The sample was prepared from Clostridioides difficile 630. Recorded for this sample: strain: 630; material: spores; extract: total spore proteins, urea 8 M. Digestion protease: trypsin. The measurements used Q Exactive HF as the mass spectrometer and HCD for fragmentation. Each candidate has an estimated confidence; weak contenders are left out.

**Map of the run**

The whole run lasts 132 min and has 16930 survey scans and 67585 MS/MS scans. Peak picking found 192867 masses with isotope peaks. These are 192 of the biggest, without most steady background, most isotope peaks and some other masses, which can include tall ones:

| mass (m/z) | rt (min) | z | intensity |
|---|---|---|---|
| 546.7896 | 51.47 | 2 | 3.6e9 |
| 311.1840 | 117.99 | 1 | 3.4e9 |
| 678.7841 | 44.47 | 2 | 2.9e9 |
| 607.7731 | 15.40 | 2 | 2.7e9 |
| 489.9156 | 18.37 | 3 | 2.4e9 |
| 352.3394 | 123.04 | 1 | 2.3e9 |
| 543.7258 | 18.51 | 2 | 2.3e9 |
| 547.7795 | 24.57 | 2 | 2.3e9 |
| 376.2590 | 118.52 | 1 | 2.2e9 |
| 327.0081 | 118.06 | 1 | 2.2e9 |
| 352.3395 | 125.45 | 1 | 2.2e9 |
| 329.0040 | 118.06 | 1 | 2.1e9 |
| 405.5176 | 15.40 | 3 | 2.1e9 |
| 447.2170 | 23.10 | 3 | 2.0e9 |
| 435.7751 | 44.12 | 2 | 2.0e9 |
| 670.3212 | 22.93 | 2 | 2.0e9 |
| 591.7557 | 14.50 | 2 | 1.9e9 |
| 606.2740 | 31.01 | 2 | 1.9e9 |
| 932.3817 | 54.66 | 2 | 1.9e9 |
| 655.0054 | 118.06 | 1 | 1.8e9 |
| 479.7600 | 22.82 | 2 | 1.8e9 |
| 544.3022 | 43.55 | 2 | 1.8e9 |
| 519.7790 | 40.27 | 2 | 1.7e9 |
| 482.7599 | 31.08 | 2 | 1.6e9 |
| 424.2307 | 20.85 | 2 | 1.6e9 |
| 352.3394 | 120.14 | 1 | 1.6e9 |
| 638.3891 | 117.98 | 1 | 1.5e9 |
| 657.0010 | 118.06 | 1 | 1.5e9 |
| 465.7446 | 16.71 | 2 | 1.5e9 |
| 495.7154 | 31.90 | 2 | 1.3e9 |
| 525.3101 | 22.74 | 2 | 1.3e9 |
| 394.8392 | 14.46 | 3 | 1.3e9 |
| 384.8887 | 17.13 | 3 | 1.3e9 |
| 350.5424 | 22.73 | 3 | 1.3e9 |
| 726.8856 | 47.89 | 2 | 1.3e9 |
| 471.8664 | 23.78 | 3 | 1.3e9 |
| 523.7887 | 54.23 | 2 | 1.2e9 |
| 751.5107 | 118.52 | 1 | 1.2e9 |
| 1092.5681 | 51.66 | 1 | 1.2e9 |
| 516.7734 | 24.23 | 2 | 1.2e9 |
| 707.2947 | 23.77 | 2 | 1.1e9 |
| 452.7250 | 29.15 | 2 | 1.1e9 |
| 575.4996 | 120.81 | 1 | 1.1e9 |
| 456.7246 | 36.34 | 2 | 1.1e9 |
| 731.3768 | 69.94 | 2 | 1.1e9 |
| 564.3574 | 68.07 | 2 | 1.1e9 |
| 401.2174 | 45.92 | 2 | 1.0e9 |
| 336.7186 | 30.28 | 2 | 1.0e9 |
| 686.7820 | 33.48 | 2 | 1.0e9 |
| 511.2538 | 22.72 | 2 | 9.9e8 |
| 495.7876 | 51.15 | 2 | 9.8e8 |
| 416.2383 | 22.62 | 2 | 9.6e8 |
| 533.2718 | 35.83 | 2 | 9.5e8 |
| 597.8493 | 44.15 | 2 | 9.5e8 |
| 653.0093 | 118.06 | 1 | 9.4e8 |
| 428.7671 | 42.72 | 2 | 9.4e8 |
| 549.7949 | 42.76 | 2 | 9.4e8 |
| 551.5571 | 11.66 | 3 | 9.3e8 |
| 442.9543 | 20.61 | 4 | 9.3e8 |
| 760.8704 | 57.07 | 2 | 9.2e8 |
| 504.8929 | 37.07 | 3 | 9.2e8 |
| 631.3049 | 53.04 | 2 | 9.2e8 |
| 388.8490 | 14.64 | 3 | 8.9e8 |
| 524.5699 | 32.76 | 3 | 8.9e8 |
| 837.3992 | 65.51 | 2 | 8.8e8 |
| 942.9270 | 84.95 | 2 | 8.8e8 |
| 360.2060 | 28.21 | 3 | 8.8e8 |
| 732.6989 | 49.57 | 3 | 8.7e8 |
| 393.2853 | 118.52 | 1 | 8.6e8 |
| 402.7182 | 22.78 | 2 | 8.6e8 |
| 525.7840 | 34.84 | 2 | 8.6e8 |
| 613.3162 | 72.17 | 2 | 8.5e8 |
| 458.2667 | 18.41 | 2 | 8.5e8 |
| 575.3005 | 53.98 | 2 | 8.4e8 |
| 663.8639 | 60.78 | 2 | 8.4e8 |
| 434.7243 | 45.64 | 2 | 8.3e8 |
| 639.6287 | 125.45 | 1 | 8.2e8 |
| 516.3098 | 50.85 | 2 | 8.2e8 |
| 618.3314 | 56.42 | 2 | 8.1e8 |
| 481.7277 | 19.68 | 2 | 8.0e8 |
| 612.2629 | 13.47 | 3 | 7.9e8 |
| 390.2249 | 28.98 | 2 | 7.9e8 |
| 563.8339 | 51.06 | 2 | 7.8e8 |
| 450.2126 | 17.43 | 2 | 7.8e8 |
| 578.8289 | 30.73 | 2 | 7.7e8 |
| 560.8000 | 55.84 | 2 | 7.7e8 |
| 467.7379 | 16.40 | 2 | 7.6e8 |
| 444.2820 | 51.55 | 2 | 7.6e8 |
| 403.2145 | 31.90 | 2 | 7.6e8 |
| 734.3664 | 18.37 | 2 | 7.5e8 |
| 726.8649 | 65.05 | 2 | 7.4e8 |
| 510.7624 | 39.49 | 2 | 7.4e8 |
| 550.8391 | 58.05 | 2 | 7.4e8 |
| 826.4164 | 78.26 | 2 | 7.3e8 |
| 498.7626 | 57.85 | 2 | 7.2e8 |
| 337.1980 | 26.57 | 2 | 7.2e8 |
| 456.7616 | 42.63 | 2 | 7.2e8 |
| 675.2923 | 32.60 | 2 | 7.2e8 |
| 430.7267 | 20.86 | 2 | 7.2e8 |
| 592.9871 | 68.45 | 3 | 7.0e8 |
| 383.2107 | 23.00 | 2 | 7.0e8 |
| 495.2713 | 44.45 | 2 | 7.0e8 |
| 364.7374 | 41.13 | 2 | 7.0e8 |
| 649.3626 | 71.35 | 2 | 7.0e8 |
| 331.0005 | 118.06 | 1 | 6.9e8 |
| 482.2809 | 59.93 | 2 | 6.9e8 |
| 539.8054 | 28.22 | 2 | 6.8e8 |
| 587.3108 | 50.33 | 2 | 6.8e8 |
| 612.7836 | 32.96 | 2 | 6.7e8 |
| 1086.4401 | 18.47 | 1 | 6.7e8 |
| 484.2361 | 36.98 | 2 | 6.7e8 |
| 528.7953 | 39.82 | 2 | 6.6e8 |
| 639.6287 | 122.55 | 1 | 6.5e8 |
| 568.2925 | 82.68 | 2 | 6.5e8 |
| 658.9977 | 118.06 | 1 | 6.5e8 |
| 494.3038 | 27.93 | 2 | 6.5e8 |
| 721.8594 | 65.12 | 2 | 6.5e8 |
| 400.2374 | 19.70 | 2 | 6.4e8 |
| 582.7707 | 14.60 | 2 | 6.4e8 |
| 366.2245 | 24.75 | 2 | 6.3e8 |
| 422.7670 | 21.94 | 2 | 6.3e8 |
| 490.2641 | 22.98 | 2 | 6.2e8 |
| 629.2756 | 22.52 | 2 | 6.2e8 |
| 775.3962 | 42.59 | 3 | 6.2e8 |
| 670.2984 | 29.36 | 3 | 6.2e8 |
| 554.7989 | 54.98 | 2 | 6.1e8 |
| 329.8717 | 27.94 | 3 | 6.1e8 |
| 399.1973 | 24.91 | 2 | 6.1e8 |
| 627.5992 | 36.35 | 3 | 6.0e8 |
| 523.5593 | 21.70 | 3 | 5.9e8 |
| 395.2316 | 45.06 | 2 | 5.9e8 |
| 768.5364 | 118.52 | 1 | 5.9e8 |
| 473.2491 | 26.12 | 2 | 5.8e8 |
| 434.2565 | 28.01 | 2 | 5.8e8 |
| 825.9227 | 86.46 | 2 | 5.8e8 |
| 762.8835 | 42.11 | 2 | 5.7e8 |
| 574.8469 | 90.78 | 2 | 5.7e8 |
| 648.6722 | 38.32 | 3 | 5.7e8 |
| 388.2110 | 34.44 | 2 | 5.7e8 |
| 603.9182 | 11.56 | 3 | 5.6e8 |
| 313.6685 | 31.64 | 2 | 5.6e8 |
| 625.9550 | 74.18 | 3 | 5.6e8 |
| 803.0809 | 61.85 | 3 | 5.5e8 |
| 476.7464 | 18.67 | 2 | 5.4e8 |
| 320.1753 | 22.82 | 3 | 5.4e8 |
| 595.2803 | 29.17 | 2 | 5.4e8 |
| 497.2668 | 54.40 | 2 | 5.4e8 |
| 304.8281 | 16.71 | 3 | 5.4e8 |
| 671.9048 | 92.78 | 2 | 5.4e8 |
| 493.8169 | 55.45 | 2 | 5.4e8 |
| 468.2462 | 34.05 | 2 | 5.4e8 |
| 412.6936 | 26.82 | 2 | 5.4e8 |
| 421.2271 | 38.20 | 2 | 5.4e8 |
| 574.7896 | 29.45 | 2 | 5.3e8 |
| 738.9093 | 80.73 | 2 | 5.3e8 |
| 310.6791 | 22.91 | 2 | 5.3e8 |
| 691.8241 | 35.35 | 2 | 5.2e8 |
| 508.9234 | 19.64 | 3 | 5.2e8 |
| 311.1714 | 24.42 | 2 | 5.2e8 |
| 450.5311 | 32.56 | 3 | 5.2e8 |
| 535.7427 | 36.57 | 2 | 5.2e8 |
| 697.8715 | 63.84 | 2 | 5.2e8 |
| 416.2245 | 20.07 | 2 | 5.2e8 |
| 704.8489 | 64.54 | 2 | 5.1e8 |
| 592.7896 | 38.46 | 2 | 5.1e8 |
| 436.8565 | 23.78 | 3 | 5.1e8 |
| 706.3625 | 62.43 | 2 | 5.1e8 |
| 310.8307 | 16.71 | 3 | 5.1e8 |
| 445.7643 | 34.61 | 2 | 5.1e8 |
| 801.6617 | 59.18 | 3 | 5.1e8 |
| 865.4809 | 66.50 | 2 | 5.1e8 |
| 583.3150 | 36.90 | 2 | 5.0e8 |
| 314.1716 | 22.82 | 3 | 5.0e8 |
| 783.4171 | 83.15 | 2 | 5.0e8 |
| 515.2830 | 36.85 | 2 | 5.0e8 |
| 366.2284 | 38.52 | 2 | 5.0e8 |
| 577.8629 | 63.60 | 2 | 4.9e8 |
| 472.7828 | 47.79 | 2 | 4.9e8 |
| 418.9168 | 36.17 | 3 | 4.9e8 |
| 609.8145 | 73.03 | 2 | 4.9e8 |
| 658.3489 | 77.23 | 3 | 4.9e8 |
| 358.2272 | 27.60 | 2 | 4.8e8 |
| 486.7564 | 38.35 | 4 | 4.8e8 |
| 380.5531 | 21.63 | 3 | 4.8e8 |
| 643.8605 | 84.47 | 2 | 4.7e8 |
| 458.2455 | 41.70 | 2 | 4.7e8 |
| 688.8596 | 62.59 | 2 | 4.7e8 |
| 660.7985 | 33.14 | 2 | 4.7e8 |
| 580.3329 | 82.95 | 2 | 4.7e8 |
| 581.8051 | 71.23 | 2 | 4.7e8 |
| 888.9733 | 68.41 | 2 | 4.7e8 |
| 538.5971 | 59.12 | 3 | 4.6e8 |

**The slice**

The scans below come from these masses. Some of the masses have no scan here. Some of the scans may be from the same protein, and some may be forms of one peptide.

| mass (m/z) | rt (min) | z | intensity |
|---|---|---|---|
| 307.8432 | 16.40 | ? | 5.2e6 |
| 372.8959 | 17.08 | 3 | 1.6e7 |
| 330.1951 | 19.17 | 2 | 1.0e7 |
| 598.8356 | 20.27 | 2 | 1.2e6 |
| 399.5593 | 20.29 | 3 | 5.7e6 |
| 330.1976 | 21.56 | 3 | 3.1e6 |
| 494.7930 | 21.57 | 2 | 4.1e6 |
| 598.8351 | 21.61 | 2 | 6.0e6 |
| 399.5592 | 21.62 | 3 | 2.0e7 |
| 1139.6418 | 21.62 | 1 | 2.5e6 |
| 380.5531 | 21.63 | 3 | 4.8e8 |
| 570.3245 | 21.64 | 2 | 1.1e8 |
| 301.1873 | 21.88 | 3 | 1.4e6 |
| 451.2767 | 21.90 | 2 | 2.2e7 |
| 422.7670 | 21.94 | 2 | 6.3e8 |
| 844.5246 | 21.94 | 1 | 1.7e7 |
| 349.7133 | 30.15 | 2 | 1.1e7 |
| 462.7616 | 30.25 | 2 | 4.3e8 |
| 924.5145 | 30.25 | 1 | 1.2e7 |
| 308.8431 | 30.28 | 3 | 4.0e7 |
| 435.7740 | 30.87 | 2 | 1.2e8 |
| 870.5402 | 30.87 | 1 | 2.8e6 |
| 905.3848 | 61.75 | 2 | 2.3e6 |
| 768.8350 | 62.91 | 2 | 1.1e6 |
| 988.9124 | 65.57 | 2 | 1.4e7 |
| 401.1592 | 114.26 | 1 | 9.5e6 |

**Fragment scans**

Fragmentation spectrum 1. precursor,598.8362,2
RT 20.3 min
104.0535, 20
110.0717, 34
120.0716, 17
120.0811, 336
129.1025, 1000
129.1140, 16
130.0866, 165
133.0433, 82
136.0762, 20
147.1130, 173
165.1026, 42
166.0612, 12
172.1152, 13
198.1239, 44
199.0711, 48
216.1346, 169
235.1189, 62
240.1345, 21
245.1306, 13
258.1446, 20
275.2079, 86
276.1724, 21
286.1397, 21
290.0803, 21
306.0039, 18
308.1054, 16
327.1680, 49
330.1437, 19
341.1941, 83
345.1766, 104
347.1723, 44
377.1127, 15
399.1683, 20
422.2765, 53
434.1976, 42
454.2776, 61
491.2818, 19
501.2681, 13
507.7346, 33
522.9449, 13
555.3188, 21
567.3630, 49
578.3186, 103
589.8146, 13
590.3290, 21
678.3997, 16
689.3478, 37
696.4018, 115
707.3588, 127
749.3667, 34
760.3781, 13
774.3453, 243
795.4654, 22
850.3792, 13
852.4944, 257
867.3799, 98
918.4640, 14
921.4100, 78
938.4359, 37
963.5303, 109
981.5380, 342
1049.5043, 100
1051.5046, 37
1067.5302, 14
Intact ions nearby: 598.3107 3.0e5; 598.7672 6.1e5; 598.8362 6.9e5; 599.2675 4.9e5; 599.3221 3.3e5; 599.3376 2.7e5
Interpreted peaks:
* 147.1130 = y(1)+ +K
* 341.1941 = y(2)+ +H(cam)
* 454.2776 = y(3)+ +L
* 567.3630 = y(4)+ +I
* 696.4018 = y(5)+ +E
* 795.4654 = y(6)+ +V
* 852.4944 = y(7)+ +G
* 981.5380 = y(8)+ +E
* 555.3188 = y(9)++ +K
* 216.1346 = b(2)+ +SK
* 345.1766 = b(3)+ +E
* 501.2681 = b(5)+ +GV
* 129.1025 = y(1)-H2O+
* 130.0866 = y(1)-NH3+
* 678.3997 = y(5)-H2O+
* 963.5303 = y(8)-H2O+
* 198.1239 = b(2)-H2O+
* 327.1680 = b(3)-H2O+
* 590.3290 = p-NH3++
* 286.1397 = internal-EGV
* 110.0717 = imm(H)
Potential peptides:
1) SKEGVEILH(cam)K (probable, 90%)
Source protein: (R)-2-hydroxy-4-methylpentanoate CoA-transferase (hadA, Q5U921)

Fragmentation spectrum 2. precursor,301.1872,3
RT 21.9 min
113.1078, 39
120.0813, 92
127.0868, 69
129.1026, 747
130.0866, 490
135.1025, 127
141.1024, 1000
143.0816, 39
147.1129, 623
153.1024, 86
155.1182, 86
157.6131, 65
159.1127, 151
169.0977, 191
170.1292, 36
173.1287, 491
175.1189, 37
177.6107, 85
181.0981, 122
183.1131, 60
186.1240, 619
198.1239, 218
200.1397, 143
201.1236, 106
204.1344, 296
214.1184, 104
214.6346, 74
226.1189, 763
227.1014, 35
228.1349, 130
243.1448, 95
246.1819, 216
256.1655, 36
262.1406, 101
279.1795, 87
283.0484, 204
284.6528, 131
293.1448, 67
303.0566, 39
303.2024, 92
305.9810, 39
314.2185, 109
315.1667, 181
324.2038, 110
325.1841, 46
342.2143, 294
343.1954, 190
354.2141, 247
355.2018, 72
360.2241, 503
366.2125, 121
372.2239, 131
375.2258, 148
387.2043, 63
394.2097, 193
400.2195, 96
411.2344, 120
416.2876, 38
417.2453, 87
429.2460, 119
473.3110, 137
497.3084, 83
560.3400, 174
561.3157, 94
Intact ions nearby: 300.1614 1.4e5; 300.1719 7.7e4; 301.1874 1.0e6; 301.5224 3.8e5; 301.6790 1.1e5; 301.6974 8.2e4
Interpreted peaks:
* 147.1129 = y(1)+ +K
* 246.1819 = y(2)+ +V
* 360.2241 = y(3)+ +N
* 473.3110 = y(4)+ +I
* 560.3400 = y(5)+ +S
* 186.1240 = b(1)+ +(cam)-K
* 243.1448 = b(2)+ +G
* 342.2143 = b(3)+ +V
* 429.2460 = b(4)+ +S
* 129.1026 = y(1)-H2O+
* 130.0866 = y(1)-NH3+
* 343.1954 = y(3)-NH3+
* 226.1189 = b(2)-NH3+
* 324.2038 = b(3)-H2O+
* 325.1841 = b(3)-NH3+
* 411.2344 = b(4)-H2O+
* 314.2185 = a(3)+
* 315.1667 = internal-SIN
Potential peptides:
1) (cam)-KGVSINVK (uncertain, 55%)
2) K(cam)GVSINVK (outside chance, 35%)
Source protein: (R)-2-hydroxy-4-methylpentanoate CoA-transferase (hadA, Q5U921)

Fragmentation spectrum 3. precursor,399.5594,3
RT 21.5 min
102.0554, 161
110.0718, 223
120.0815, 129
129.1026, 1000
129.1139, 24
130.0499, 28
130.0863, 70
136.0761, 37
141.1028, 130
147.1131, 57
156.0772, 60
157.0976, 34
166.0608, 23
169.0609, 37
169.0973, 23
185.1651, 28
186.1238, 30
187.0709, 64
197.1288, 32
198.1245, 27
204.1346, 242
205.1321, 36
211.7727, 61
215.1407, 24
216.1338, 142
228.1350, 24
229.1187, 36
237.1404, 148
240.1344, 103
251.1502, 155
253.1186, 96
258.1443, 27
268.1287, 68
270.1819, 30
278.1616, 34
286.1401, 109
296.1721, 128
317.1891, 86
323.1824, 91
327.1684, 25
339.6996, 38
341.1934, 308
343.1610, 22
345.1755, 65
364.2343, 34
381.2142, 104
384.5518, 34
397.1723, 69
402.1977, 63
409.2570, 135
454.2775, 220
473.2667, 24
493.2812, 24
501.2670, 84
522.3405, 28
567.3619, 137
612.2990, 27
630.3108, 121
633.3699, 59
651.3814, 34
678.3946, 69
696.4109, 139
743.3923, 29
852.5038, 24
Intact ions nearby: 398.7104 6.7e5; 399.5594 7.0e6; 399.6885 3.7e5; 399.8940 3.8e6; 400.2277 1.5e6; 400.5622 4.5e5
The same neutral mass as scan 1, at another charge. Shared peaks include that scan's b(3)+, b(5)+, y(1)+, y(2)+, y(3)+, y(4)+, y(5)+ and y(7)+.
Interpreted peaks:
* 147.1131 = y(1)+ +K
* 341.1934 = y(2)+ +H(cam)
* 454.2775 = y(3)+ +L
* 567.3619 = y(4)+ +I
* 696.4109 = y(5)+ +E
* 852.5038 = y(7)+ +GV
* 216.1338 = b(2)+ +SK
* 345.1755 = b(3)+ +E
* 402.1977 = b(4)+ +G
* 501.2670 = b(5)+ +V
* 630.3108 = b(6)+ +E
* 743.3923 = b(7)+ +I
* 129.1026 = y(1)-H2O+
* 130.0863 = y(1)-NH3+
* 323.1824 = y(2)-H2O+
* 678.3946 = y(5)-H2O+
* 339.6996 = y(5)-H2O++
* 198.1245 = b(2)-H2O+
* 327.1684 = b(3)-H2O+
* 612.2990 = b(6)-H2O+
* 268.1287 = internal-EGV-H2O
* 286.1401 = internal-EGV
* 102.0554 = imm(E)
* 110.0718 = imm(H)
Potential peptides:
1) SKEGVEILH(cam)K (favoured, 75%)
Source protein: (R)-2-hydroxy-4-methylpentanoate CoA-transferase (hadA, Q5U921), if the peptide is right

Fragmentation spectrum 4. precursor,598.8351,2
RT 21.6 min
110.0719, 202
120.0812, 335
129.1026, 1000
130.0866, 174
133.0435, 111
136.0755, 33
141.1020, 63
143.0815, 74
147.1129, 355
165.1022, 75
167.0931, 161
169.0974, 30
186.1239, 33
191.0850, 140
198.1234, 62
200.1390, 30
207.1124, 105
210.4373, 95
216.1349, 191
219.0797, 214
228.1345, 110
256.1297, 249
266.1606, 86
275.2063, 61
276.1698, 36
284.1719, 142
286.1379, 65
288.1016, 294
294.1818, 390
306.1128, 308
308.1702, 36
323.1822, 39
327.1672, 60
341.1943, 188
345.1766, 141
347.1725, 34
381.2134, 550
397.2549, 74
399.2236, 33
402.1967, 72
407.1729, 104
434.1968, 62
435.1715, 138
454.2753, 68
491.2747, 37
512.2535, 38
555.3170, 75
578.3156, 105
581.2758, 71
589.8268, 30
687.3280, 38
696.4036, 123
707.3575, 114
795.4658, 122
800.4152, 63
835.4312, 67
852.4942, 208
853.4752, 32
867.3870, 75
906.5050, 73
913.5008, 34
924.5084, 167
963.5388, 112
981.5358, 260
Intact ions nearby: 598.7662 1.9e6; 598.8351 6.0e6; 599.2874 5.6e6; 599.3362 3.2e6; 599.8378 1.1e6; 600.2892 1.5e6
Same precursor as scan 1. A modification may sit on another residue here, which would move the fragments between the two sites. Recurring here: scan 1's b(2)+, b(3)+, y(1)+, y(5)+, y(6)+, y(7)+, y(8)+ and y(9)++.
Interpreted peaks:
* 147.1129 = y(1)+ +K
* 284.1719 = y(2)+ +H
* 397.2549 = y(3)+ +L
* 696.4036 = y(5)+ +E(cam)I
* 795.4658 = y(6)+ +V
* 852.4942 = y(7)+ +G
* 981.5358 = y(8)+ +E
* 491.2747 = y(8)++
* 555.3170 = y(9)++ +K
* 216.1349 = b(2)+ +SK
* 345.1766 = b(3)+ +E
* 402.1967 = b(4)+ +G
* 687.3280 = b(6)+ +VE(cam)
* 800.4152 = b(7)+ +I
* 913.5008 = b(8)+ +L
* 129.1026 = y(1)-H2O+
* 130.0866 = y(1)-NH3+
* 266.1606 = y(2)-H2O+
* 198.1234 = b(2)-H2O+
* 327.1672 = b(3)-H2O+
* 589.8268 = p-H2O++
* 286.1379 = internal-EGV
* 381.2134 = internal-VE(cam)I-H2O
* 399.2236 = internal-VE(cam)I
* 110.0719 = imm(H)
Potential peptides:
1) SKEGVE(cam)ILHK (probable, 90%)
Source protein: (R)-2-hydroxy-4-methylpentanoate CoA-transferase (hadA, Q5U921)

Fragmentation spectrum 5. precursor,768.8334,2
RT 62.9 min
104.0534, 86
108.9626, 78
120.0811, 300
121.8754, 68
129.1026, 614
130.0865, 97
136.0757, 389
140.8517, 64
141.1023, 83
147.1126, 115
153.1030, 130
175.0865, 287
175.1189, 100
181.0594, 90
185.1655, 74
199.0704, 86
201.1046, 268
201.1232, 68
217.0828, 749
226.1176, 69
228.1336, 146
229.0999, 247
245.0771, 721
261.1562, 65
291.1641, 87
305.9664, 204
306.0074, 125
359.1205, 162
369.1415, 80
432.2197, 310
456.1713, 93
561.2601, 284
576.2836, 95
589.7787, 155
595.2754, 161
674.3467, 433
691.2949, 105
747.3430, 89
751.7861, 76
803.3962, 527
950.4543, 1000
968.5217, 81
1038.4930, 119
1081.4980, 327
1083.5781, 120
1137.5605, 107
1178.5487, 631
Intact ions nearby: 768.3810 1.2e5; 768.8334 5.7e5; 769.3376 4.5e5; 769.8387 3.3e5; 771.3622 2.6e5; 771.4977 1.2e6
Interpreted peaks:
* 147.1126 = y(1)+ +K
* 261.1562 = y(2)+ +N
* 432.2197 = y(4)+ +NG
* 561.2601 = y(5)+ +E
* 674.3467 = y(6)+ +L
* 803.3962 = y(7)+ +E
* 950.4543 = y(8)+ +F
* 1081.4980 = y(9)+ +M
* 1178.5487 = y(10)+ +P
* 589.7787 = y(10)++
* 245.0771 = b(2)+ +DE
* 359.1205 = b(3)+ +N
* 456.1713 = b(4)+ +P
* 129.1026 = y(1)-H2O+
* 130.0865 = y(1)-NH3+
* 217.0828 = a(2)+
* 201.1046 = internal-PM-CO
* 229.0999 = internal-PM
* 747.3430 = internal-PMFELE
* 104.0534 = imm(M)
* 120.0811 = imm(F)
Potential peptides:
1) DENPMFELENGNK (secure, 99%)
Source protein: (R)-2-hydroxy-4-methylpentanoate CoA-transferase (hadA, Q5U921)

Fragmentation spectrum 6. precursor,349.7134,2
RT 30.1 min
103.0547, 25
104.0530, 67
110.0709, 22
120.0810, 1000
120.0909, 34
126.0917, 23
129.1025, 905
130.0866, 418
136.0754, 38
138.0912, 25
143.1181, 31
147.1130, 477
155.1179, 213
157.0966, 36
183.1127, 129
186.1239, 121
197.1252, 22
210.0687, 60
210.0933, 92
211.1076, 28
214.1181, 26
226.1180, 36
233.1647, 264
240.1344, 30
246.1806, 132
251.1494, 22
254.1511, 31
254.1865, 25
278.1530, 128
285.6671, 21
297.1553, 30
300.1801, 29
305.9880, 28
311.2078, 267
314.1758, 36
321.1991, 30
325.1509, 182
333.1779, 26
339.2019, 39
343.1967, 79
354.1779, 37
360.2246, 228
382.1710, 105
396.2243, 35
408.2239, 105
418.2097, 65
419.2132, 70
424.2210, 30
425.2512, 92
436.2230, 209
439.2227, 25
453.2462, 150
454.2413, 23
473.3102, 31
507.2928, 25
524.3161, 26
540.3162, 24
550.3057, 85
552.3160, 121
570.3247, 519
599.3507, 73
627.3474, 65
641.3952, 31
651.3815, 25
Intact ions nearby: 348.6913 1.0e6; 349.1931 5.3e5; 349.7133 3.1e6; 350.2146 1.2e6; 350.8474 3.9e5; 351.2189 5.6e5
Interpreted peaks:
* 147.1130 = y(1)+ +K
* 246.1806 = y(2)+ +V
* 360.2246 = y(3)+ +N
* 473.3102 = y(4)+ +I
* 641.3952 = y(6)+ +VS(-h2o)
* 321.1991 = y(6)++
* 157.0966 = b(2)+ +GV
* 226.1180 = b(3)+ +S(-h2o)
* 339.2019 = b(4)+ +I
* 453.2462 = b(5)+ +N
* 552.3160 = b(6)+ +V
* 130.0866 = y(1)-NH3+
* 343.1967 = y(3)-NH3+
* 524.3161 = y(5)-H2O+
* 436.2230 = b(5)-NH3+
* 129.1025 = a(2)+
* 311.2078 = a(4)+
* 425.2512 = a(5)+
* 297.1553 = internal-S(-h2o)IN
* 396.2243 = internal-VS(-h2o)IN
Potential peptides:
1) GVS(-h2o)INVK (probable, 90%)
Source protein: (R)-2-hydroxy-4-methylpentanoate CoA-transferase (hadA, Q5U921)

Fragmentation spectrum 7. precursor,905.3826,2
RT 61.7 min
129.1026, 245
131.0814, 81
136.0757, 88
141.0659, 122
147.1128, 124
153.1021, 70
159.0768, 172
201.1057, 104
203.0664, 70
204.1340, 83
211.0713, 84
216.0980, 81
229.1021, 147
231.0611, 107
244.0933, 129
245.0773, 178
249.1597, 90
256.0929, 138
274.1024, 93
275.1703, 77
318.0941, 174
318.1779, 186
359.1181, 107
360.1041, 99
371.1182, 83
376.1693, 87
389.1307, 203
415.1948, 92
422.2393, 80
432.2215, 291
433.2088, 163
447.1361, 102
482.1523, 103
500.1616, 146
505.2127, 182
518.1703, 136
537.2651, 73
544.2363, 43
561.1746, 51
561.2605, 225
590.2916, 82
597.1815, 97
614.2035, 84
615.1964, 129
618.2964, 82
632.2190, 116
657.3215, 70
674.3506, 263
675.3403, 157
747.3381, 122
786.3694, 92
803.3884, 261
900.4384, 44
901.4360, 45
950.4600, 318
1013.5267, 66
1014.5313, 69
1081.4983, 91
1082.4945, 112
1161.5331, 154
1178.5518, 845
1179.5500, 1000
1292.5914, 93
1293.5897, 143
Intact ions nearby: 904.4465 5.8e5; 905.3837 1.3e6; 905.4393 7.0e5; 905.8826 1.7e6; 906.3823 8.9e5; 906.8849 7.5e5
Compared with scan 5, the neutral mass is about 273.10 Da heavier. Recurring here: scan 5's y(1)+, y(4)+, y(5)+, y(6)+, y(7)+, y(8)+, y(9)+ and y(10)+. Moved by the same mass: scan 5's b(2)+ to 518.1703 (b(5)+ here), b(3)+ to 632.2190 (b(6)+ here).
Interpreted peaks:
* 147.1128 = y(1)+ +K
* 318.1779 = y(3)+ +GN
* 432.2215 = y(4)+ +N
* 561.2605 = y(5)+ +E
* 674.3506 = y(6)+ +L
* 803.3884 = y(7)+ +E
* 950.4600 = y(8)+ +F
* 1081.4983 = y(9)+ +M
* 1178.5518 = y(10)+ +P
* 1292.5914 = y(11)+ +N
* 159.0768 = b(2)+ +AS
* 274.1024 = b(3)+ +D
* 389.1307 = b(4)+ +D
* 518.1703 = b(5)+ +E
* 632.2190 = b(6)+ +N
* 129.1026 = y(1)-H2O+
* 415.1948 = y(4)-NH3+
* 544.2363 = y(5)-NH3+
* 657.3215 = y(6)-NH3+
* 786.3694 = y(7)-NH3+
* 1161.5331 = y(10)-NH3+
* 141.0659 = b(2)-H2O+
* 256.0929 = b(3)-H2O+
* 371.1182 = b(4)-H2O+
* 500.1616 = b(5)-H2O+
* 614.2035 = b(6)-H2O+
* 615.1964 = b(6)-NH3+
* 131.0814 = a(2)+
* 201.1057 = internal-PM-CO
* 203.0664 = internal-SD
* 216.0980 = internal-EN-CO
* 229.1021 = internal-PM
* 231.0611 = internal-DD
* 244.0933 = internal-EN
* 245.0773 = internal-DE
* 318.0941 = internal-SDD
* 359.1181 = internal-DEN
* 360.1041 = internal-DDE
* 376.1693 = internal-PMF
* 447.1361 = internal-SDDE
* 505.2127 = internal-PMFE
* 618.2964 = internal-PMFEL
* 747.3381 = internal-PMFELE
* 1082.4945 = y(9)+ isotope
* 1179.5500 = y(10)+ isotope
* 1293.5897 = y(11)+ isotope
Potential peptides:
1) ASDDENPMFELENGNK (secure, 99%)
Source protein: (R)-2-hydroxy-4-methylpentanoate CoA-transferase (hadA, Q5U921)

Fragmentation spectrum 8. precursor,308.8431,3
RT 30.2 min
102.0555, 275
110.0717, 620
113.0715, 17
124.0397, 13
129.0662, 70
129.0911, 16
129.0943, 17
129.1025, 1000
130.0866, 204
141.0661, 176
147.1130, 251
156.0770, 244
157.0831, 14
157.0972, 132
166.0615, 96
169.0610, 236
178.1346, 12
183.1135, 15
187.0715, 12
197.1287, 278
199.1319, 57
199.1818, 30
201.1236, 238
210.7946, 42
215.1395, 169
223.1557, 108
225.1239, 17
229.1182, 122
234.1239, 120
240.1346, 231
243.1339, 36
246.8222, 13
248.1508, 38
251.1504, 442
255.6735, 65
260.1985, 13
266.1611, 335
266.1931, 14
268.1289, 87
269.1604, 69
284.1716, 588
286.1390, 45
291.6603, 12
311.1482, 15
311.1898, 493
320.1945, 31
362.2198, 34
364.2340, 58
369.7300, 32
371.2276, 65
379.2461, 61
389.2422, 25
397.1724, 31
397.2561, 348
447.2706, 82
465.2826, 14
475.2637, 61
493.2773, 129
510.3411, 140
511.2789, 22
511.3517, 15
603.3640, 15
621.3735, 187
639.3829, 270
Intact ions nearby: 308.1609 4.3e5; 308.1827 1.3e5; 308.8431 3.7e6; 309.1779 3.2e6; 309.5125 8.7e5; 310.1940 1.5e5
Relative to scan 4, the neutral mass is about 272.15 Da lighter. Shared peaks include scan 4's y(1)+, y(2)+ and y(3)+.
Interpreted peaks:
* 147.1130 = y(1)+ +K
* 284.1716 = y(2)+ +H
* 397.2561 = y(3)+ +L
* 199.1319 = y(3)++
* 510.3411 = y(4)+ +I
* 255.6735 = y(4)++
* 639.3829 = y(5)+ +E
* 320.1945 = y(5)++
* 369.7300 = y(6)++ +V
* 246.8222 = y(6)+++
* 187.0715 = b(2)+ +EG
* 286.1390 = b(3)+ +V
* 129.1025 = y(1)-H2O+
* 130.0866 = y(1)-NH3+
* 266.1611 = y(2)-H2O+
* 379.2461 = y(3)-H2O+
* 621.3735 = y(5)-H2O+
* 311.1898 = y(5)-H2O++
* 169.0610 = b(2)-H2O+
* 268.1289 = b(3)-H2O+
* 397.1724 = b(4)-H2O+
* 102.0555 = a(1)+
* 157.0972 = internal-GV
* 201.1236 = internal-VE-CO
* 215.1395 = internal-EI-CO
* 223.1557 = internal-LH-CO
* 225.1239 = internal-EI-H2O
* 229.1182 = internal-VE
* 243.1339 = internal-EI
* 251.1504 = internal-LH
* 364.2340 = internal-ILH
* 493.2773 = internal-EILH
* 110.0717 = imm(H)
Potential peptides:
1) EGVEILHK (secure, 99%)
Source protein: (R)-2-hydroxy-4-methylpentanoate CoA-transferase (hadA, Q5U921)

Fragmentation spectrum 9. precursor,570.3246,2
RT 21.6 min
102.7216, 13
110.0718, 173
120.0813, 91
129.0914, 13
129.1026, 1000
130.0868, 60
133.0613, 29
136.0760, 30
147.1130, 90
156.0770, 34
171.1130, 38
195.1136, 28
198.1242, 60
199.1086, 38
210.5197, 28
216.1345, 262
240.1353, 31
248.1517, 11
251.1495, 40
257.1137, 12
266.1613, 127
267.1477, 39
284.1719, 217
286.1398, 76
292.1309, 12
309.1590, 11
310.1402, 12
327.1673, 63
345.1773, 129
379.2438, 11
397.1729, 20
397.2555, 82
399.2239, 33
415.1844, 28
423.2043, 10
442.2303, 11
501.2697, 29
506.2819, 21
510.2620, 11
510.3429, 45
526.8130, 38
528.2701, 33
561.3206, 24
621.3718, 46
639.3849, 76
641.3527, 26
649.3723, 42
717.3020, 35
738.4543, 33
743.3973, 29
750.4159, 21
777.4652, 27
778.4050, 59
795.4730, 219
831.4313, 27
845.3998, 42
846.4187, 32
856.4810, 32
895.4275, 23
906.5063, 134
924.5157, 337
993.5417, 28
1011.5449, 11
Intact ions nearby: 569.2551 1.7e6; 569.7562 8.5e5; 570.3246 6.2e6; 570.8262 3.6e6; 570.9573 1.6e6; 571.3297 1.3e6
Compared with scan 4, the neutral mass is about 57.02 Da lighter. The peaks in common include scan 4's b(2)+, b(3)+, y(1)+, y(2)+ and y(3)+. Moved by the same mass: that scan's b(7)+ to 743.3973, b(8)+ to 856.4810, y(5)+ to 639.3849, y(6)+ to 738.4543, y(7)+ to 795.4730.
Interpreted peaks:
* 147.1130 = y(1)+ +K
* 284.1719 = y(2)+ +H
* 397.2555 = y(3)+ +L
* 510.3429 = y(4)+ +I
* 639.3849 = y(5)+ +E
* 738.4543 = y(6)+ +V
* 795.4730 = y(7)+ +G
* 924.5157 = y(8)+ +E
* 526.8130 = y(9)++ +K
* 216.1345 = b(2)+ +SK
* 345.1773 = b(3)+ +E
* 501.2697 = b(5)+ +GV
* 743.3973 = b(7)+ +EI
* 856.4810 = b(8)+ +L
* 993.5417 = b(9)+ +H
* 129.1026 = y(1)-H2O+
* 130.0868 = y(1)-NH3+
* 266.1613 = y(2)-H2O+
* 267.1477 = y(2)-NH3+
* 379.2438 = y(3)-H2O+
* 621.3718 = y(5)-H2O+
* 777.4652 = y(7)-H2O+
* 906.5063 = y(8)-H2O+
* 198.1242 = b(2)-H2O+
* 199.1086 = b(2)-NH3+
* 327.1673 = b(3)-H2O+
* 561.3206 = p-H2O++
* 251.1495 = internal-LH
* 286.1398 = internal-EGV
* 399.2239 = internal-GVEI
* 415.1844 = internal-EGVE
* 110.0718 = imm(H)
Potential peptides:
1) SKEGVEILHK (secure, 99%)
Source protein: (R)-2-hydroxy-4-methylpentanoate CoA-transferase (hadA, Q5U921)

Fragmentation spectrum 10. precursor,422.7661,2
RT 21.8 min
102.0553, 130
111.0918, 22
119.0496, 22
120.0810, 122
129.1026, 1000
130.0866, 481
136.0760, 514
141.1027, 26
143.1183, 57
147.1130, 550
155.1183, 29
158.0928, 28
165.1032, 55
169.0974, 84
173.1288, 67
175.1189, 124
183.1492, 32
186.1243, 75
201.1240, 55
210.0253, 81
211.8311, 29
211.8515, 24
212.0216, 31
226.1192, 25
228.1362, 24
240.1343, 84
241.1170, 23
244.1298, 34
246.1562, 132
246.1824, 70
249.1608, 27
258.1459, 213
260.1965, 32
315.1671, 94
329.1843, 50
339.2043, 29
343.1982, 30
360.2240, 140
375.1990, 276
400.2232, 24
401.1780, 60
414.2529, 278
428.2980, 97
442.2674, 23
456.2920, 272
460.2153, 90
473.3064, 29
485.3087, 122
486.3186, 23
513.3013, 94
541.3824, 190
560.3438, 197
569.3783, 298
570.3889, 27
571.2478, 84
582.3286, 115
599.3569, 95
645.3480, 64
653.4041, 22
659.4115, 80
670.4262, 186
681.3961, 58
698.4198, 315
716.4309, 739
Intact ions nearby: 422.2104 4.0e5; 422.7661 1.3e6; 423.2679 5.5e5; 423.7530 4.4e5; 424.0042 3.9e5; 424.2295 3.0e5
Compared with scan 6, this peptide measures about 146.11 Da heavier. Shared peaks include scan 6's y(1)+, y(2)+, y(3)+ and y(4)+. Shifted by that mass: that scan's b(4)+ to 485.3087 (b(5)+ here), b(5)+ to 599.3569 (b(6)+ here), b(6)+ to 698.4198 (b(7)+ here).
Interpreted peaks:
* 147.1130 = y(1)+ +K
* 246.1824 = y(2)+ +V
* 360.2240 = y(3)+ +N
* 473.3064 = y(4)+ +I
* 560.3438 = y(5)+ +S
* 659.4115 = y(6)+ +V
* 716.4309 = y(7)+ +G
* 186.1243 = b(2)+ +KG
* 485.3087 = b(5)+ +VSI
* 599.3569 = b(6)+ +N
* 698.4198 = b(7)+ +V
* 129.1026 = y(1)-H2O+
* 130.0866 = y(1)-NH3+
* 343.1982 = y(3)-NH3+
* 169.0974 = b(2)-NH3+
* 582.3286 = b(6)-NH3+
* 681.3961 = b(7)-NH3+
* 670.4262 = a(7)+
* 414.2529 = p-NH3++
* 173.1288 = internal-SI-CO
* 201.1240 = internal-SI
* 226.1192 = internal-GVS-H2O
* 228.1362 = internal-IN
* 244.1298 = internal-GVS
* 315.1671 = internal-SIN
Potential peptides:
1) KGVSINVK (secure, 99%)
Source protein: (R)-2-hydroxy-4-methylpentanoate CoA-transferase (hadA, Q5U921)

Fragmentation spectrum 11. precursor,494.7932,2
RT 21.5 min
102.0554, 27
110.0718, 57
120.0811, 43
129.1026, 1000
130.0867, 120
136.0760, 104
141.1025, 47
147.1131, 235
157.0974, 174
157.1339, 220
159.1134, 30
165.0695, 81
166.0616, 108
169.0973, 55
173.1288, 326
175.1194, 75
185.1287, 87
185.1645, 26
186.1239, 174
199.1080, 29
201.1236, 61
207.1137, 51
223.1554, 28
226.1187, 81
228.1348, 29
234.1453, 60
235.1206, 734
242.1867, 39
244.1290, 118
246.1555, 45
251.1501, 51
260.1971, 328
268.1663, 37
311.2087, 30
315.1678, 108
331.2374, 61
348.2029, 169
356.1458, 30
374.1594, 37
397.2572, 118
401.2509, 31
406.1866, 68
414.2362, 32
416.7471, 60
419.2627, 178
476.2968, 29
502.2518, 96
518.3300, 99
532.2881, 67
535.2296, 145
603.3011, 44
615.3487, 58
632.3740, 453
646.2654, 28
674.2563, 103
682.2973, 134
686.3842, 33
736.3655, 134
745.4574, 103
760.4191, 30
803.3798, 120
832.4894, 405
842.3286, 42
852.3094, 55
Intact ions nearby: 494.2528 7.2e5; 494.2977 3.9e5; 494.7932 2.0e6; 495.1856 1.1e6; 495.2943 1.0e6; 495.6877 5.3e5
Interpreted peaks:
* 147.1131 = y(1)+ +K
* 234.1453 = y(2)+ +S
* 419.2627 = y(3)+ +K(cam)
* 518.3300 = y(4)+ +V
* 632.3740 = y(5)+ +N
* 745.4574 = y(6)+ +I
* 832.4894 = y(7)+ +S
* 416.7471 = y(7)++
* 157.0974 = b(2)+ +GV
* 244.1290 = b(3)+ +S
* 130.0867 = y(1)-NH3+
* 401.2509 = y(3)-H2O+
* 615.3487 = y(5)-NH3+
* 226.1187 = b(3)-H2O+
* 129.1026 = a(2)+
* 173.1288 = internal-SI-CO
* 201.1236 = internal-SI
* 228.1348 = internal-IN
* 315.1678 = internal-SIN
* 414.2362 = internal-VSIN
Potential peptides:
1) GVSINVK(cam)SK (probable, 90%)
Source protein: (R)-2-hydroxy-4-methylpentanoate CoA-transferase (hadA, Q5U921)

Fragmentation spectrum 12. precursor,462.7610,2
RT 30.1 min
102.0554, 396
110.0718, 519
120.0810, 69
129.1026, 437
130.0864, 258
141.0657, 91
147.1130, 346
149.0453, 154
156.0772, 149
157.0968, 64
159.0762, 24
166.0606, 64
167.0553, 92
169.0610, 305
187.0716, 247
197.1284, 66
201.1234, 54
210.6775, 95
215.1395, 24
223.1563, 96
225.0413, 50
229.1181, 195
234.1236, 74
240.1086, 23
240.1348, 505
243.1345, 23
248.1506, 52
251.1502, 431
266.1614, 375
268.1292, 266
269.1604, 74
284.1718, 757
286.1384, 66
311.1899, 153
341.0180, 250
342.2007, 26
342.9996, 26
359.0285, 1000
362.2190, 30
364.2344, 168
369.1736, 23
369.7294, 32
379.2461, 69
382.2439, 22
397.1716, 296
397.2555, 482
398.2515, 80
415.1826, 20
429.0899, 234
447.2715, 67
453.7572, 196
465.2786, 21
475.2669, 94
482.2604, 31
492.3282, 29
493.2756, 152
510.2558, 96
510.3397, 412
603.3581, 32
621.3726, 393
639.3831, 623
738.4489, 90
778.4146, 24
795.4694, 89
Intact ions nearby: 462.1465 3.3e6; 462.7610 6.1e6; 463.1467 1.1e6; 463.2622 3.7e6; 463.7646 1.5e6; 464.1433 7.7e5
The same neutral mass as scan 8, in a different charge state and at about the same time. The peaks in common include that scan's b(2)+, b(3)+, y(1)+, y(2)+, y(3)+, y(4)+, y(5)+ and y(6)++.
Interpreted peaks:
* 147.1130 = y(1)+ +K
* 284.1718 = y(2)+ +H
* 397.2555 = y(3)+ +L
* 510.3397 = y(4)+ +I
* 639.3831 = y(5)+ +E
* 738.4489 = y(6)+ +V
* 369.7294 = y(6)++
* 795.4694 = y(7)+ +G
* 187.0716 = b(2)+ +EG
* 286.1384 = b(3)+ +V
* 415.1826 = b(4)+ +E
* 778.4146 = b(7)+ +ILH
* 129.1026 = y(1)-H2O+
* 130.0864 = y(1)-NH3+
* 266.1614 = y(2)-H2O+
* 379.2461 = y(3)-H2O+
* 492.3282 = y(4)-H2O+
* 621.3726 = y(5)-H2O+
* 311.1899 = y(5)-H2O++
* 169.0610 = b(2)-H2O+
* 268.1292 = b(3)-H2O+
* 397.1716 = b(4)-H2O+
* 510.2558 = b(5)-H2O+
* 102.0554 = a(1)+
* 159.0762 = a(2)+
* 453.7572 = p-H2O++
* 157.0968 = internal-GV
* 201.1234 = internal-VE-CO
* 215.1395 = internal-EI-CO
* 223.1563 = internal-LH-CO
* 229.1181 = internal-VE
* 243.1345 = internal-EI
* 251.1502 = internal-LH
* 342.2007 = internal-VEI
* 364.2344 = internal-ILH
* 493.2756 = internal-EILH
* 110.0718 = imm(H)
Potential peptides:
1) EGVEILHK (secure, 99%)
Source protein: (R)-2-hydroxy-4-methylpentanoate CoA-transferase (hadA, Q5U921)

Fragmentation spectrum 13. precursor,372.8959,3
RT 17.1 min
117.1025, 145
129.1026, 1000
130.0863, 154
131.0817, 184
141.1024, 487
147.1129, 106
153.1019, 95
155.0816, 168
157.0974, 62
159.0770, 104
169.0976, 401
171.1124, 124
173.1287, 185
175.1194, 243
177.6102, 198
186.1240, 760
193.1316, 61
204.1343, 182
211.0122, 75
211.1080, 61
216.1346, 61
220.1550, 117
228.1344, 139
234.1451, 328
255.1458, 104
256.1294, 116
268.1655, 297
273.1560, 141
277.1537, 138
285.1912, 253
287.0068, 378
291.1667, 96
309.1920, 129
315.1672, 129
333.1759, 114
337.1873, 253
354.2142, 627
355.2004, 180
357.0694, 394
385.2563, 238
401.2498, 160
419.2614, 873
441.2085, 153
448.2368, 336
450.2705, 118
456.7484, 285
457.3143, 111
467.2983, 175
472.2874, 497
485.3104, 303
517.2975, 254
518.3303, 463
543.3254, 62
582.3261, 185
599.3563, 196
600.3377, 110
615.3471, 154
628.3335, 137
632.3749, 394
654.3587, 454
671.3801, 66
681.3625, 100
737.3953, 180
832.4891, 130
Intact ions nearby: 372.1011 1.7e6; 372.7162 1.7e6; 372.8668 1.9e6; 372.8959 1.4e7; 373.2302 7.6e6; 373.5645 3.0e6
Compared with scan 11, this peptide measures about 128.09 Da heavier. Recurring here: scan 11's y(1)+, y(2)+, y(3)+, y(4)+, y(5)+ and y(7)+. Shifted by that mass: scan 11's b(2)+ to 285.1912 (b(3)+ here).
Interpreted peaks:
* 147.1129 = y(1)+ +K
* 234.1451 = y(2)+ +S
* 419.2614 = y(3)+ +K(cam)
* 518.3303 = y(4)+ +V
* 632.3749 = y(5)+ +N
* 832.4891 = y(7)+ +SI
* 186.1240 = b(2)+ +KG
* 285.1912 = b(3)+ +V
* 485.3104 = b(5)+ +SI
* 599.3563 = b(6)+ +N
* 129.1026 = y(1)-H2O+
* 130.0863 = y(1)-NH3+
* 216.1346 = y(2)-H2O+
* 401.2498 = y(3)-H2O+
* 615.3471 = y(5)-NH3+
* 169.0976 = b(2)-NH3+
* 268.1655 = b(3)-NH3+
* 354.2142 = b(4)-H2O+
* 355.2004 = b(4)-NH3+
* 177.6102 = b(4)-H2O++
* 467.2983 = b(5)-H2O+
* 582.3261 = b(6)-NH3+
* 457.3143 = a(5)+
* 157.0974 = internal-GV
* 228.1344 = internal-IN
* 255.1458 = internal-K(cam)S-H2O
* 273.1560 = internal-K(cam)S
* 315.1672 = internal-SIN
Potential peptides:
1) KGVSINVK(cam)SK (favoured, 70%)
Source protein: (R)-2-hydroxy-4-methylpentanoate CoA-transferase (hadA, Q5U921), if the peptide is right

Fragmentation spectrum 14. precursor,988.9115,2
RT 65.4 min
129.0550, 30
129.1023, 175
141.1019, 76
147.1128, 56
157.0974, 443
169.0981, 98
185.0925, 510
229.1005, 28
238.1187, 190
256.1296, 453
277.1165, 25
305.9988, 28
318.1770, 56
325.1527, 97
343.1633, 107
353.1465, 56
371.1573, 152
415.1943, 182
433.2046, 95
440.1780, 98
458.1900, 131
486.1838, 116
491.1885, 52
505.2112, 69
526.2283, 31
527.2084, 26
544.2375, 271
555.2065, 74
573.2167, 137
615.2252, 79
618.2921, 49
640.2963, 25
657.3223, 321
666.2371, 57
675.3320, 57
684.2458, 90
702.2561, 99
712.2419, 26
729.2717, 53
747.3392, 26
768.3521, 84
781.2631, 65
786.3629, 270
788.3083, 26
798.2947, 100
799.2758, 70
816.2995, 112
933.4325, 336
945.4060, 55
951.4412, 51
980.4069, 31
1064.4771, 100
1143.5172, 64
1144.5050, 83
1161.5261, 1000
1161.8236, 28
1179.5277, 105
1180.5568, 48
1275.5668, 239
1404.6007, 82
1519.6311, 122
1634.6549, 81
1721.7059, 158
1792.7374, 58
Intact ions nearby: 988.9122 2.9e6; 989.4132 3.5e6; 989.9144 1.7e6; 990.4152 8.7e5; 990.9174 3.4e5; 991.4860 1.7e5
Interpreted peaks:
* 147.1128 = y(1)+ +K
* 318.1770 = y(3)+ +GN
* 415.1943 = y(4)+ +N(-nh3)
* 544.2375 = y(5)+ +E
* 657.3223 = y(6)+ +L
* 786.3629 = y(7)+ +E
* 933.4325 = y(8)+ +F
* 1064.4771 = y(9)+ +M
* 1161.5261 = y(10)+ +P
* 1275.5668 = y(11)+ +N
* 1404.6007 = y(12)+ +E
* 1519.6311 = y(13)+ +D
* 1634.6549 = y(14)+ +D
* 1721.7059 = y(15)+ +S
* 1792.7374 = y(16)+ +A
* 945.4060 = y(17)++ +P
* 185.0925 = b(2)+ +SP
* 256.1296 = b(3)+ +A
* 343.1633 = b(4)+ +S
* 458.1900 = b(5)+ +D
* 573.2167 = b(6)+ +D
* 702.2561 = b(7)+ +E
* 816.2995 = b(8)+ +N
* 129.1023 = y(1)-H2O+
* 526.2283 = y(5)-H2O+
* 527.2084 = y(5)-NH3+
* 640.2963 = y(6)-NH3+
* 768.3521 = y(7)-H2O+
* 1143.5172 = y(10)-H2O+
* 1144.5050 = y(10)-NH3+
* 238.1187 = b(3)-H2O+
* 325.1527 = b(4)-H2O+
* 440.1780 = b(5)-H2O+
* 555.2065 = b(6)-H2O+
* 684.2458 = b(7)-H2O+
* 798.2947 = b(8)-H2O+
* 799.2758 = b(8)-NH3+
* 157.0974 = a(2)+
* 788.3083 = a(8)+
* 980.4069 = p-NH3++
* 141.1019 = internal-PA-CO
* 169.0981 = internal-PA
* 229.1005 = internal-PM
* 277.1165 = internal-FE
* 371.1573 = internal-PASD
* 486.1838 = internal-PASDD
* 505.2112 = internal-PMFE
* 615.2252 = internal-PASDDE
* 618.2921 = internal-PMFEL
* 747.3392 = internal-PMFELE
Potential peptides:
1) SPASDDENPMFELEN(-nh3)GNK (favoured, 70%)
Source protein: (R)-2-hydroxy-4-methylpentanoate CoA-transferase (hadA, Q5U921), if the peptide is right

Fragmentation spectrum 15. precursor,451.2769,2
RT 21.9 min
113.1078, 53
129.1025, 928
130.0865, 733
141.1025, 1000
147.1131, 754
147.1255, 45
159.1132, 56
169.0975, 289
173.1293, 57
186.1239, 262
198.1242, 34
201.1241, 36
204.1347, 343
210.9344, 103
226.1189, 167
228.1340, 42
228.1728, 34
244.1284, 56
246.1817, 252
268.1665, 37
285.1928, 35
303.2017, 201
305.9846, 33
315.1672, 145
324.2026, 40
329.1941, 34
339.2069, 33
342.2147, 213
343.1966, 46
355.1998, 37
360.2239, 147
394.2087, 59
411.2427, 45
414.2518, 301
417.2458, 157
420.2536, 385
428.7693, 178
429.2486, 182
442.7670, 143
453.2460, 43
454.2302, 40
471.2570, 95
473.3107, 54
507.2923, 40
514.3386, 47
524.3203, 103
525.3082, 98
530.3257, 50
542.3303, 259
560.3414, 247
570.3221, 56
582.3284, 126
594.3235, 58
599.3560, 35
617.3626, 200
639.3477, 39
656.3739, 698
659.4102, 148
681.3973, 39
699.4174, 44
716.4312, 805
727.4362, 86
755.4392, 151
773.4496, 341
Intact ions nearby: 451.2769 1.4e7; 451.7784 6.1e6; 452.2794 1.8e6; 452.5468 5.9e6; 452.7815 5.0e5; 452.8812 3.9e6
Relative to scan 10, the neutral mass is about 57.02 Da heavier. Shared peaks include that scan's y(1)+, y(2)+, y(3)+, y(4)+, y(5)+, y(6)+ and y(7)+. Shifted by that mass: that scan's b(5)+ to 542.3303, b(6)+ to 656.3739, b(7)+ to 755.4392.
Interpreted peaks:
* 147.1131 = y(1)+ +K
* 246.1817 = y(2)+ +V
* 360.2239 = y(3)+ +N
* 473.3107 = y(4)+ +I
* 560.3414 = y(5)+ +S
* 659.4102 = y(6)+ +V
* 716.4312 = y(7)+ +G
* 186.1239 = b(1)+ +(cam)-K
* 342.2147 = b(3)+ +GV
* 429.2486 = b(4)+ +S
* 542.3303 = b(5)+ +I
* 656.3739 = b(6)+ +N
* 755.4392 = b(7)+ +V
* 129.1025 = y(1)-H2O+
* 130.0865 = y(1)-NH3+
* 228.1728 = y(2)-H2O+
* 343.1966 = y(3)-NH3+
* 226.1189 = b(2)-NH3+
* 324.2026 = b(3)-H2O+
* 524.3203 = b(5)-H2O+
* 525.3082 = b(5)-NH3+
* 639.3477 = b(6)-NH3+
* 514.3386 = a(5)+
* 442.7670 = p-NH3++
* 173.1293 = internal-SI-CO
* 201.1241 = internal-SI
* 228.1340 = internal-IN
* 244.1284 = internal-GVS
* 315.1672 = internal-SIN
Potential peptides:
1) (cam)-KGVSINVK (uncertain, 60%)
2) K(cam)GVSINVK (outside chance, 15%)
Source protein: (R)-2-hydroxy-4-methylpentanoate CoA-transferase (hadA, Q5U921), if the peptide is right

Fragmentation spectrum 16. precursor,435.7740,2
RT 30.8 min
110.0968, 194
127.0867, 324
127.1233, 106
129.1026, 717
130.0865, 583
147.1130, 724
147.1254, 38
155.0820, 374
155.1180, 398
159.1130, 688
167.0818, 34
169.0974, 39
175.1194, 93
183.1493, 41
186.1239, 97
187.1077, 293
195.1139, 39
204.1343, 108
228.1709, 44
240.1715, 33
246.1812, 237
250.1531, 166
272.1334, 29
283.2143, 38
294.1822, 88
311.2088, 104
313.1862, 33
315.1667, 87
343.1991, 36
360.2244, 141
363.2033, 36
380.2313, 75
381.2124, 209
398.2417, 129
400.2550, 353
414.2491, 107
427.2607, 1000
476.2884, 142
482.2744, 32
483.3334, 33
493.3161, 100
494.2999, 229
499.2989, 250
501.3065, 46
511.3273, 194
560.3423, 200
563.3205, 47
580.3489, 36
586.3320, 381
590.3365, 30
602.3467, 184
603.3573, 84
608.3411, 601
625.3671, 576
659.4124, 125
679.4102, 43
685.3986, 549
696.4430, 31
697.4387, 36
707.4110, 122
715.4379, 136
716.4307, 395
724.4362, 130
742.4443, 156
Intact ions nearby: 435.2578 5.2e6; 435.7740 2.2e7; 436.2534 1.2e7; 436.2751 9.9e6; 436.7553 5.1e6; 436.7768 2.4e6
Compared with scan 10, this peptide measures about 26.02 Da heavier. The peaks in common include that scan's y(1)+, y(2)+, y(3)+, y(5)+, y(6)+ and y(7)+. Shifted by that mass: scan 10's b(5)+ to 511.3273, b(6)+ to 625.3671, b(7)+ to 724.4362.
Interpreted peaks:
* 147.1130 = y(1)+ +K
* 246.1812 = y(2)+ +V
* 360.2244 = y(3)+ +N
* 560.3423 = y(5)+ +SI
* 659.4124 = y(6)+ +V
* 716.4307 = y(7)+ +G
* 155.1180 = b(1)+ +(+26)-K
* 311.2088 = b(3)+ +GV
* 398.2417 = b(4)+ +S
* 511.3273 = b(5)+ +I
* 625.3671 = b(6)+ +N
* 313.1862 = b(6)++
* 724.4362 = b(7)+ +V
* 129.1026 = y(1)-H2O+
* 130.0865 = y(1)-NH3+
* 228.1709 = y(2)-H2O+
* 343.1991 = y(3)-NH3+
* 195.1139 = b(2)-NH3+
* 294.1822 = b(3)-NH3+
* 380.2313 = b(4)-H2O+
* 381.2124 = b(4)-NH3+
* 493.3161 = b(5)-H2O+
* 494.2999 = b(5)-NH3+
* 608.3411 = b(6)-NH3+
* 707.4110 = b(7)-NH3+
* 127.1233 = a(1)+
* 283.2143 = a(3)+
* 696.4430 = a(7)+
* 427.2607 = p-NH3++
* 159.1130 = internal-VS-CO
* 169.0974 = internal-VS-H2O
* 187.1077 = internal-VS
* 315.1667 = internal-SIN
Potential peptides:
1) (+26)-KGVSINVK (probable, 90%)
Source protein: (R)-2-hydroxy-4-methylpentanoate CoA-transferase (hadA, Q5U921)

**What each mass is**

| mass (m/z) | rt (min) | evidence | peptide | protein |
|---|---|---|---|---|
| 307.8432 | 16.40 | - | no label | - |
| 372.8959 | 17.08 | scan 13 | KGVSINVK(cam)SK (uncertain) | hadA, if the peptide is right |
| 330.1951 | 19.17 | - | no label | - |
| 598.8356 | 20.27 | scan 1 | SKEGVEILH(cam)K | hadA |
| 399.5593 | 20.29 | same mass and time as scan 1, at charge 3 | SKEGVEILH(cam)K | hadA |
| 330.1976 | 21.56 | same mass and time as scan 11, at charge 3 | GVSINVK(cam)SK | hadA |
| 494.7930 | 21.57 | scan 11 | GVSINVK(cam)SK | hadA |
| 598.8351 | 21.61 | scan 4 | SKEGVE(cam)ILHK | hadA |
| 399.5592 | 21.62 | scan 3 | SKEGVEILH(cam)K (uncertain) | hadA, if the peptide is right |
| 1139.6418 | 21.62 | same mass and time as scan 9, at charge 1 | SKEGVEILHK | hadA |
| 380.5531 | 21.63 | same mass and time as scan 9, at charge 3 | SKEGVEILHK | hadA |
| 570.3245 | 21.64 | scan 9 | SKEGVEILHK | hadA |
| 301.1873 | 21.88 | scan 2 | (cam)-KGVSINVK (site uncertain) | hadA |
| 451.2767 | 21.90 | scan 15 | (cam)-KGVSINVK (uncertain) | hadA, if the peptide is right |
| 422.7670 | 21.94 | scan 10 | KGVSINVK | hadA |
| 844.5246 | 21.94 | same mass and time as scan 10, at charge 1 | KGVSINVK | hadA |
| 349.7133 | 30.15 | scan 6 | GVS(-h2o)INVK | hadA |
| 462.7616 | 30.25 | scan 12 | EGVEILHK | hadA |
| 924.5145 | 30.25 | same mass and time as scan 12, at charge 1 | EGVEILHK | hadA |
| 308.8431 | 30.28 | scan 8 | EGVEILHK | hadA |
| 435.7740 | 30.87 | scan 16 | (+26)-KGVSINVK | hadA |
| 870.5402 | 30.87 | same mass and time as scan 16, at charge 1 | (+26)-KGVSINVK | hadA |
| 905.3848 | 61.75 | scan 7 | ASDDENPMFELENGNK | hadA |
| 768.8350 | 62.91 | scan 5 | DENPMFELENGNK | hadA |
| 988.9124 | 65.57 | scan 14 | SPASDDENPMFELEN(-nh3)GNK (uncertain) | hadA, if the peptide is right |
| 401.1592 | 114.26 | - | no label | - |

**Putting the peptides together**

- Scans 1, 2, 4, 5, 6, 7, 8, 9, 10, 11, 12 and 16: 7 peptides of (R)-2-hydroxy-4-methylpentanoate CoA-transferase (hadA, Q5U921). These scans cover residues 53-86 of its 399 residues. Scans 3, 13, 14 and 15 may belong here too.